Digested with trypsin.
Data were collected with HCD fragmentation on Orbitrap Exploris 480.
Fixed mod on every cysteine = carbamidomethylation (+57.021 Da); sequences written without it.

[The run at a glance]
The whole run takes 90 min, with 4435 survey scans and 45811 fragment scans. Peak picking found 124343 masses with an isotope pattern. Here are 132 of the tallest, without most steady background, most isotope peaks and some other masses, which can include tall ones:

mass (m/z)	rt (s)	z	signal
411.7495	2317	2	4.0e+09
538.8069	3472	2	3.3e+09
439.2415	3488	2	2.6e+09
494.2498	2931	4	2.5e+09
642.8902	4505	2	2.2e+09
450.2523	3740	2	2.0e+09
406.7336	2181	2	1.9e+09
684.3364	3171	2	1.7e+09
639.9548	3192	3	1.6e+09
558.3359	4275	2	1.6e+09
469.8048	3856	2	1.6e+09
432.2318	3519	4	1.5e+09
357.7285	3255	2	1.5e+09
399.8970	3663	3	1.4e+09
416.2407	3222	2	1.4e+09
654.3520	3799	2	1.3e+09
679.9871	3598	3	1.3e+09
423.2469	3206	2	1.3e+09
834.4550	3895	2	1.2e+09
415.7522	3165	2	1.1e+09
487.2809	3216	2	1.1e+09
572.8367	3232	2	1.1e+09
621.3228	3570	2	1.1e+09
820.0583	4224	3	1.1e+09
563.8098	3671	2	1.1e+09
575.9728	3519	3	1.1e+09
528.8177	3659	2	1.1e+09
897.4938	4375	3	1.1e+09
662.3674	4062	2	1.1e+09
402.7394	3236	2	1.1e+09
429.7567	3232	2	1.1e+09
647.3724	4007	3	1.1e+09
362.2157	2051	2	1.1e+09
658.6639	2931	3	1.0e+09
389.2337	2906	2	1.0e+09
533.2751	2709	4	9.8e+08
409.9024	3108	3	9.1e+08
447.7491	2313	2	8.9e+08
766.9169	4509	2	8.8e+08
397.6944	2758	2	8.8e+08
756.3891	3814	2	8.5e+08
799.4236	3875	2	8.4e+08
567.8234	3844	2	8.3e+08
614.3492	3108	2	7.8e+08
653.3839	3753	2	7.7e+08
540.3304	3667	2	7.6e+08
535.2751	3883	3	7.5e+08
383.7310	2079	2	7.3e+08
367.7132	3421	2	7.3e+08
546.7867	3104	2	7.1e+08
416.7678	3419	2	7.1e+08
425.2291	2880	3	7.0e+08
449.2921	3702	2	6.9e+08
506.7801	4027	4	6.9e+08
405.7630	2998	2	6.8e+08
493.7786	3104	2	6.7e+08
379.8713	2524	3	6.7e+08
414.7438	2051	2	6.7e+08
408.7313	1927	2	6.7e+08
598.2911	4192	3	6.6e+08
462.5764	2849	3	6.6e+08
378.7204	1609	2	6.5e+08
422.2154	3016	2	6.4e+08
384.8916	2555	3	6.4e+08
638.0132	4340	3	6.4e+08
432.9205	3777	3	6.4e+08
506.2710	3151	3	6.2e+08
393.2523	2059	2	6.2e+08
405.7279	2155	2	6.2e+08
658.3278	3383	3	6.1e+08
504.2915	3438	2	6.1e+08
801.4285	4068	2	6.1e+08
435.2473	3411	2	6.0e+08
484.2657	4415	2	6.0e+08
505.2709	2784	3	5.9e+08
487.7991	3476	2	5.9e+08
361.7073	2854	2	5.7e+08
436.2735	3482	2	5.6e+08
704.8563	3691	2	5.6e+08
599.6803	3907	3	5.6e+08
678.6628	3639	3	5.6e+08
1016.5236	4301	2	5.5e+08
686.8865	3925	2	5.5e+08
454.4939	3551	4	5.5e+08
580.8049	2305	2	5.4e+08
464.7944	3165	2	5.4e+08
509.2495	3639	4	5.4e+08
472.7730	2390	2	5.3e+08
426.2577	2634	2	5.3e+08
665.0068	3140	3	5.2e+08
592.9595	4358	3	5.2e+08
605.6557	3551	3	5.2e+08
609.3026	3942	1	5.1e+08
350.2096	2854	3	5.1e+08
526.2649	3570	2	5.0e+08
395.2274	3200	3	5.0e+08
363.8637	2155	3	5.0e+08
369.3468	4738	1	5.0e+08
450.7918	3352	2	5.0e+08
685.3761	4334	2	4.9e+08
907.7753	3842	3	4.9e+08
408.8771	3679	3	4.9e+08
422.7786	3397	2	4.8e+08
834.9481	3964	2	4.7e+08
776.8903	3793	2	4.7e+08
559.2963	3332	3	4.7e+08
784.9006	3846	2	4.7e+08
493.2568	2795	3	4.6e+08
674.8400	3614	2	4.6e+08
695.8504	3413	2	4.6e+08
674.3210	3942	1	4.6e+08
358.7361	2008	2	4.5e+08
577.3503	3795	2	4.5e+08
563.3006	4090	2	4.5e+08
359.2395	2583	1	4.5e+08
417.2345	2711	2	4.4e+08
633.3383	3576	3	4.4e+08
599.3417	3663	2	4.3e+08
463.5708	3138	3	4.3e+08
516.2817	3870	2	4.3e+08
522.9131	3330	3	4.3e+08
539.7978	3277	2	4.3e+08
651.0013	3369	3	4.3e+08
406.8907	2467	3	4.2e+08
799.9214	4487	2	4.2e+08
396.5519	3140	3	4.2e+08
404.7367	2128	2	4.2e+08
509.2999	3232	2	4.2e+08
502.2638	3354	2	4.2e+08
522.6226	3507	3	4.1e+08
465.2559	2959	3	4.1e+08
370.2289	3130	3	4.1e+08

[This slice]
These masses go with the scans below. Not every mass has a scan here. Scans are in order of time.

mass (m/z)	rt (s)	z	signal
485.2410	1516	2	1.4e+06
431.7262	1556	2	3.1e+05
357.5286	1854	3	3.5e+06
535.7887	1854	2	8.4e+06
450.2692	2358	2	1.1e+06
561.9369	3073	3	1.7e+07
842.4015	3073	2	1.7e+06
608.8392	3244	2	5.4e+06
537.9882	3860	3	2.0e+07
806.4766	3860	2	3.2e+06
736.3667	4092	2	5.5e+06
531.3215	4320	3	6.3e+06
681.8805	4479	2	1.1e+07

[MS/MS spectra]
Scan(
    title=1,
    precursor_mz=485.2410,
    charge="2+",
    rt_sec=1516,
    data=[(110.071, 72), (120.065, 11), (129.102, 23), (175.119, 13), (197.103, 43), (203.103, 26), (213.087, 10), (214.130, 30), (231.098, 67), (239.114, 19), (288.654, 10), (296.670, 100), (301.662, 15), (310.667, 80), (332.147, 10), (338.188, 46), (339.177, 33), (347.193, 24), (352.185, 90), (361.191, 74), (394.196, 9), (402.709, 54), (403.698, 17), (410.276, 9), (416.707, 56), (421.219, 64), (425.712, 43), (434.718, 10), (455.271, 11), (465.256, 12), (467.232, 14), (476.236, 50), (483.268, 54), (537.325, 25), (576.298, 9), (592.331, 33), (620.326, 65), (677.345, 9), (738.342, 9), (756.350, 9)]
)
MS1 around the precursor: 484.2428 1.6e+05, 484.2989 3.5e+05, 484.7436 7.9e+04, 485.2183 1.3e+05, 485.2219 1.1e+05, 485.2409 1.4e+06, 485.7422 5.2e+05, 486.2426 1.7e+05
First choice: GRPATHTET [firm]
Ion assignments: b7-H2O++ = 352.185, b6++ = 310.667, b7++ = 361.191, Imm-H = 110.071, y2-H2O+ = 231.098, b6+ = 620.326, b8-H2O++ = 416.707, b5+ = 483.268, precursor-H2O++ = 476.236, b2-NH3+ = 197.103, b8++ = 425.712, a6+ = 592.331, b2+ = 214.130, TH internal = 239.114, b6-H2O++ = 301.662, b5-H2O+ = 465.256, y1+ = 120.065, a5+ = 455.271, y3-H2O+ = 332.147, y7-H2O+ = 738.342, y7+ = 756.350

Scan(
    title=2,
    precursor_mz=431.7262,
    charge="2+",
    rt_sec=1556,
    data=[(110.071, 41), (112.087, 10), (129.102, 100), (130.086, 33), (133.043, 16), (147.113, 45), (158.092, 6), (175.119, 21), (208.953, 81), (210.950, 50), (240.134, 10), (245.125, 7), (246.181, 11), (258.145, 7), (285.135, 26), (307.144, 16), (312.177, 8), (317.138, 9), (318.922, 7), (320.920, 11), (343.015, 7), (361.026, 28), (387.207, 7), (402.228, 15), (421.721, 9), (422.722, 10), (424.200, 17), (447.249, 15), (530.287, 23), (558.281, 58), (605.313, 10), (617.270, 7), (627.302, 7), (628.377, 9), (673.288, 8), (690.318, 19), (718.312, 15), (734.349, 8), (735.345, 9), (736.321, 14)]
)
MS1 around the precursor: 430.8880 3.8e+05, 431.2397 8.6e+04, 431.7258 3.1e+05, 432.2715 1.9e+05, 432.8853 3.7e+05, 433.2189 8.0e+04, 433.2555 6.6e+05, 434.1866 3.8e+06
First choice: KMNQDVK [tentative]
Ion assignments: y1-H2O+ = 129.102, y1+ = 147.113, y1-NH3+ = 130.086, y2+ = 246.181, precursor-H2O++ = 422.722, y6+ = 734.349, b5+ = 617.270

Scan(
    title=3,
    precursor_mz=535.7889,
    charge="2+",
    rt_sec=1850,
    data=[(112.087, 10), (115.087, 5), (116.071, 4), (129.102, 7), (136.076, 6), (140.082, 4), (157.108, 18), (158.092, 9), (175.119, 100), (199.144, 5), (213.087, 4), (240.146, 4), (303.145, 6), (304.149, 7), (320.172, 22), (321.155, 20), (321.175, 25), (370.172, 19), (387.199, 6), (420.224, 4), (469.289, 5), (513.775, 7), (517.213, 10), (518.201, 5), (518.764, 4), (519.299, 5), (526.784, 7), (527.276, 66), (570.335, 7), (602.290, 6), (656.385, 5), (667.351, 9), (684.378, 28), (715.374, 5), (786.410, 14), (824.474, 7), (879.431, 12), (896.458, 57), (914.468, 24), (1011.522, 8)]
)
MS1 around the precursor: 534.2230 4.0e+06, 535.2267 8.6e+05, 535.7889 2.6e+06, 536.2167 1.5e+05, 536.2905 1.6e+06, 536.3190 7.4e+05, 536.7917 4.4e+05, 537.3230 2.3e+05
First choice: RQAITNPDR [firm]
Ion assignments: y1+ = 175.119, precursor-NH3++ = 527.276, b8+ = 896.458, b6+ = 684.378, y8+ = 914.468, y3-NH3+ = 370.172, y1-H2O+ = 157.108, y7+ = 786.410, b8-NH3+ = 879.431, Imm-R-NH3 = 112.087, y1-NH3+ = 158.092, b6-NH3+ = 667.351, b5+ = 570.335, precursor-H2O++ = 526.784, y3+ = 387.199, y5+ = 602.290, b4+ = 469.289, a6+ = 656.385, y6+ = 715.374, PD internal = 213.087

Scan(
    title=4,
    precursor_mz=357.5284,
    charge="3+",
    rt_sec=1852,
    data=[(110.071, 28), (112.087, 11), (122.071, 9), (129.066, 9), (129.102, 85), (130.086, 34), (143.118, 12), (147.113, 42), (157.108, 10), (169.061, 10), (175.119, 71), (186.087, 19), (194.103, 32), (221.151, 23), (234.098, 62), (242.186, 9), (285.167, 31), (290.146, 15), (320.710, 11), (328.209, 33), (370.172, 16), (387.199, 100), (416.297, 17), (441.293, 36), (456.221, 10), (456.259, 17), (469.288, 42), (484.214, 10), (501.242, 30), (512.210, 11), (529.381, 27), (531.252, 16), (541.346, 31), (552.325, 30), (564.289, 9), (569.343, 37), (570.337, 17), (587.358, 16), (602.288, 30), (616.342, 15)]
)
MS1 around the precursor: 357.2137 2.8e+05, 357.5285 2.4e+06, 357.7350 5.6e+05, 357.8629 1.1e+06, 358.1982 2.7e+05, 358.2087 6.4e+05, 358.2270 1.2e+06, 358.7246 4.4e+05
Same neutral mass as scan 3, at another charge and at about the same time. The peaks in common include scan 3's b4+, b5+, y1+, y3+ and y5+.
First choice: RQAITNPDR [firm]
Ion assignments: y3+ = 387.199, y1+ = 175.119, b4+ = 469.288, a4+ = 441.293, a3+ = 328.209, y3++ = 194.103, b2+ = 285.167, y4+ = 501.242, y5+ = 602.288, b5-H2O+ = 552.325, b5+ = 570.337, y3-NH3+ = 370.172, y2+ = 290.146, Imm-R-NH3 = 112.087, y4-NH3+ = 484.214, y1-H2O+ = 157.108

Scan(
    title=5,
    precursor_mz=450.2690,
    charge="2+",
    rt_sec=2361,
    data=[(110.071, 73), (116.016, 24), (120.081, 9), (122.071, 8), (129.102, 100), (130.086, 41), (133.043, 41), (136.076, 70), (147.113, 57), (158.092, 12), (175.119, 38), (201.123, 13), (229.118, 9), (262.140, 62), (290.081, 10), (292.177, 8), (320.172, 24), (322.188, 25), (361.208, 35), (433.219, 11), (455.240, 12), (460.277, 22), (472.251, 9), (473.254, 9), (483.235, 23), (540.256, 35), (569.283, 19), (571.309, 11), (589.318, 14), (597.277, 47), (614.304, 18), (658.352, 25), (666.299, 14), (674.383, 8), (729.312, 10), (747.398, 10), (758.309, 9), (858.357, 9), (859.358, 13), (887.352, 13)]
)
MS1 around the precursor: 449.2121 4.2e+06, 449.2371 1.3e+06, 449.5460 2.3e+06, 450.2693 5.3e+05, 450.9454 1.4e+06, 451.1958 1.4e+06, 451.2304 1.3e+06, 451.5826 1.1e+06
First choice: KIPLSDAR [tentative]
Ion assignments: y1+ = 175.119, y6+ = 658.352, y1-NH3+ = 158.092
Likely co-fragmented peptide: RYYGGCEVVDK (3+, m/z 449.21): y1+ = 147.113, y2+ = 262.140, b2+ = 320.172, y3+ = 361.208, y4+ = 460.277, b3+ = 483.235, b4+ = 540.256, y5+ = 589.318, b5+ = 597.277

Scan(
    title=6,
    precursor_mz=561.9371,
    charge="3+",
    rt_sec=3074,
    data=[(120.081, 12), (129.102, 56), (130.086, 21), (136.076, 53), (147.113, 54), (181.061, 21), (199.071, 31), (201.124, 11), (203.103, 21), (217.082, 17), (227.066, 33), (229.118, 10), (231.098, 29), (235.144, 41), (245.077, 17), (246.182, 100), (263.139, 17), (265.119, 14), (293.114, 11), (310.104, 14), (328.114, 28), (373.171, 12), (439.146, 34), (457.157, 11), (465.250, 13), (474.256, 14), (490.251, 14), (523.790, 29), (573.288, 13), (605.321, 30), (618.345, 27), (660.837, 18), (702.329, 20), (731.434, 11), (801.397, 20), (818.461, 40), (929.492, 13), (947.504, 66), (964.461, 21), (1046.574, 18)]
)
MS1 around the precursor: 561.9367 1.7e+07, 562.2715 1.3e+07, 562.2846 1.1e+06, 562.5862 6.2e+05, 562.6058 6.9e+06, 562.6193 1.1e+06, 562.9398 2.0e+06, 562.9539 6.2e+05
First choice: EDTEYVESIKEDVK [firm]
Ion assignments: y2+ = 246.182, y8+ = 947.504, y1-H2O+ = 129.102, y1+ = 147.113, Imm-Y = 136.076, YV-CO internal = 235.144, y7+ = 818.461, b2-H2O+ = 227.066, y10++ = 605.321, y9++ = 523.790, TE internal = 231.098, b3-H2O+ = 328.114, y5+ = 618.345, y1-NH3+ = 130.086, TE-CO internal = 203.103, y9+ = 1046.574, y11-H2O++ = 660.837, b2+ = 245.077, YV internal = 263.139, a2+ = 217.082, y8++ = 474.256, y4+ = 490.251, EY-CO internal = 265.119, y8-H2O++ = 465.250, y8-H2O+ = 929.492, KED internal = 373.171, y6+ = 731.434, EY internal = 293.114, b4-H2O+ = 457.157, SI internal = 201.124, VE internal = 229.118

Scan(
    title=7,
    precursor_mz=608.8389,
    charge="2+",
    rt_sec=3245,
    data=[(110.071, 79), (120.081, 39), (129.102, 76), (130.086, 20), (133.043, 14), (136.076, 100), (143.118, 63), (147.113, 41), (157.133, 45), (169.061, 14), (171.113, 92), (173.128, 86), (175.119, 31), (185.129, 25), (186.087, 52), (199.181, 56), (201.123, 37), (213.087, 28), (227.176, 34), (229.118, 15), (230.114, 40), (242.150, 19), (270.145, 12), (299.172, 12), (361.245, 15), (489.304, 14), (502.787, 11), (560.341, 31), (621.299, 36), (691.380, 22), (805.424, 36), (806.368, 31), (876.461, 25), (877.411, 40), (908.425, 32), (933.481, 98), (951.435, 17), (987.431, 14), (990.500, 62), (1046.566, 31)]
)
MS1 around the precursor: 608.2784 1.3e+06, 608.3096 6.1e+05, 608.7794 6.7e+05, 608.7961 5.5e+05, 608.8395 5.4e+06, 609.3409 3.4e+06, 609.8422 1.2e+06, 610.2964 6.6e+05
First choice: VALGANMAQTIK [firm]
Ion assignments: y9+ = 933.481, b2+ = 171.113, y1-H2O+ = 129.102, a2+ = 143.118, y1+ = 147.113, y7+ = 805.424, y5+ = 560.341, y10+ = 1046.566, y8+ = 876.461, y6+ = 691.380, y1-NH3+ = 130.086, ALG internal = 242.150, y3+ = 361.245, y4+ = 489.304

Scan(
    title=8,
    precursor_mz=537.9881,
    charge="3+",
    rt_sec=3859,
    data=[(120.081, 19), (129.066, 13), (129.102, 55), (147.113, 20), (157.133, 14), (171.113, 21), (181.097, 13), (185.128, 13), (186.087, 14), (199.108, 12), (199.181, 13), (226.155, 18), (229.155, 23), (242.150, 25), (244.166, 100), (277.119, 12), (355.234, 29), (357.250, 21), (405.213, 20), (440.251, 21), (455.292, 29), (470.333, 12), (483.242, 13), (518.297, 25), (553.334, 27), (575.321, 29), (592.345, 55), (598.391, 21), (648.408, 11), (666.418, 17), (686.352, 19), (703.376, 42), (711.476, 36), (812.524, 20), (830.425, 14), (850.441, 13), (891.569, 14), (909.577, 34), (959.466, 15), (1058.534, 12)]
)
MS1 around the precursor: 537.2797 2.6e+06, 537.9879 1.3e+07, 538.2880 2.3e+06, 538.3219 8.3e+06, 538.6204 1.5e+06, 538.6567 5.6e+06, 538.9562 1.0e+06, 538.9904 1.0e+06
First choice: KFELGQPTLQLLPK [firm]
Ion assignments: y2+ = 244.166, y1-H2O+ = 129.102, b6+ = 703.376, y6+ = 711.476, y8+ = 909.577, LQL internal = 355.234, b5+ = 575.321, y8++ = 455.292, PTLQL internal = 553.334, b4+ = 518.297, LQ internal = 242.150, LG internal = 171.113, y3+ = 357.250, QPTL internal = 440.251, y5+ = 598.391, y1+ = 147.113, b3+ = 405.213, y7+ = 812.524, Imm-F = 120.081, b6-NH3+ = 686.352, y2-H2O+ = 226.155, PTLQLL internal = 666.418, GQ internal = 186.087, y8-H2O+ = 891.569, PT-H2O internal = 181.097, PT internal = 199.108, FE internal = 277.119, y4+ = 470.333
Likely co-fragmented peptide: IAAEGIVEAYIHGGGR (3+, m/z 538.29): b2+ = 185.128, y5+ = 483.242, y8+ = 830.425, y9+ = 959.466, y10+ = 1058.534

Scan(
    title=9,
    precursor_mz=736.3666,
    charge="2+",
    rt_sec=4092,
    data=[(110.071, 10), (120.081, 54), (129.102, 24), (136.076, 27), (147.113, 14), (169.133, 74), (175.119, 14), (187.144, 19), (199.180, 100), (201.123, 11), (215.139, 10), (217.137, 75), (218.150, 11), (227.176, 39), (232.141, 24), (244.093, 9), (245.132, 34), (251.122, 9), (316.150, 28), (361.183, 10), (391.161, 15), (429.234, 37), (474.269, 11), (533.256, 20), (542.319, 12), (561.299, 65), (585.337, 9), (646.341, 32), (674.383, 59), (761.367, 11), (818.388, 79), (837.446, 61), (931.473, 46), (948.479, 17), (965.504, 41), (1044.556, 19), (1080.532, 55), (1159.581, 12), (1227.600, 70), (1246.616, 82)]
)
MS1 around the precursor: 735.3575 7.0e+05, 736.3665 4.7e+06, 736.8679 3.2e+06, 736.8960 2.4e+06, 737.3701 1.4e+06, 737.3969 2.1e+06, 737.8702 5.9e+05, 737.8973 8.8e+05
First choice: LMFDQYISLEGR [firm]
Ion assignments: a2+ = 217.137, y10+ = 1227.600, y5+ = 561.299, y7+ = 837.446, y6+ = 674.383, y9+ = 1080.532, Imm-F = 120.081, y8+ = 965.504, b2+ = 245.132, Imm-Y = 136.076, y2+ = 232.141, y8-NH3+ = 948.479, FDQ internal = 391.161, y1+ = 175.119, IS internal = 201.123, y4+ = 474.269, y3+ = 361.183, DQ internal = 244.093

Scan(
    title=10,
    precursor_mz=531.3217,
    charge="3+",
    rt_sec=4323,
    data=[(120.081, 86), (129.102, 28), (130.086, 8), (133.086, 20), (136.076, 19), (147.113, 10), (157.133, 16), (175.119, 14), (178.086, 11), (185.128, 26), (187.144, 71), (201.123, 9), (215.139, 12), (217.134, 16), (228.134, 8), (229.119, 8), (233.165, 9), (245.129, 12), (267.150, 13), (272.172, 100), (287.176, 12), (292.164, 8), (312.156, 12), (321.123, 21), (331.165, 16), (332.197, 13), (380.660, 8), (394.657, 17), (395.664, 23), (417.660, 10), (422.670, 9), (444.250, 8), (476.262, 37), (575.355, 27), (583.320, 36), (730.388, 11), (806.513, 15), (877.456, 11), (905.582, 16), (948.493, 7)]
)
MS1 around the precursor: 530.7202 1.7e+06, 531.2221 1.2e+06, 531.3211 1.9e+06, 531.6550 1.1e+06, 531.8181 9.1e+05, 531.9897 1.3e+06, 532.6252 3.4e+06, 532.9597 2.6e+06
First choice: TIIDPFVGKLTLFK [good]
Ion assignments: Imm-F = 120.081, a2+ = 187.144, y1-H2O+ = 129.102, y10++ = 575.355, y8+ = 905.582, y7+ = 806.513, b2+ = 215.139, y1+ = 147.113, y1-NH3+ = 130.086

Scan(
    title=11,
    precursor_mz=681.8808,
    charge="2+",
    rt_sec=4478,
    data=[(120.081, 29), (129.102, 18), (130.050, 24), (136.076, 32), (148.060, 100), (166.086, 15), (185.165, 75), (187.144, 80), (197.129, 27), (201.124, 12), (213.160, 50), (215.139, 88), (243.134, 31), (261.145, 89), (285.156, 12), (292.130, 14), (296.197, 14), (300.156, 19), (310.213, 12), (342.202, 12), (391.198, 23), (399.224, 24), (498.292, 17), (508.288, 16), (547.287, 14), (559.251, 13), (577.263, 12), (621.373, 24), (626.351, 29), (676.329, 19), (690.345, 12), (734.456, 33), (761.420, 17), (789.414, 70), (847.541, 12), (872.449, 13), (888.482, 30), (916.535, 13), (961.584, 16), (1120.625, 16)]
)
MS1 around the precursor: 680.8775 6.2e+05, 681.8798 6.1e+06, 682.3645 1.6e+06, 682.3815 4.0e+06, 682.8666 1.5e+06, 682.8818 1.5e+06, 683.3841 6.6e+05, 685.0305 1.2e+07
First choice: IEGFSIIDIIDK [good]
Ion assignments: a2+ = 215.139, b2+ = 243.134, Imm-F = 120.081, b3+ = 300.156, y1-H2O+ = 129.102, y10+ = 1120.625, y8+ = 916.535

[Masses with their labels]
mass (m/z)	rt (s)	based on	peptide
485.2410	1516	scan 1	GRPATHTET
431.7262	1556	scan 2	KMNQDVK (only a guess)
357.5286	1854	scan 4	RQAITNPDR
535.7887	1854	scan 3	RQAITNPDR
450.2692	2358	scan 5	KIPLSDAR (uncertain)
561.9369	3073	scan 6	EDTEYVESIKEDVK
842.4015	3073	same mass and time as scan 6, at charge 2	EDTEYVESIKEDVK
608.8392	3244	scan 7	VALGANMAQTIK
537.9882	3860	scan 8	KFELGQPTLQLLPK
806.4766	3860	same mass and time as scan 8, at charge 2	KFELGQPTLQLLPK
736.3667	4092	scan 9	LMFDQYISLEGR
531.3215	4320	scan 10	TIIDPFVGKLTLFK
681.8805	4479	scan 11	IEGFSIIDIIDK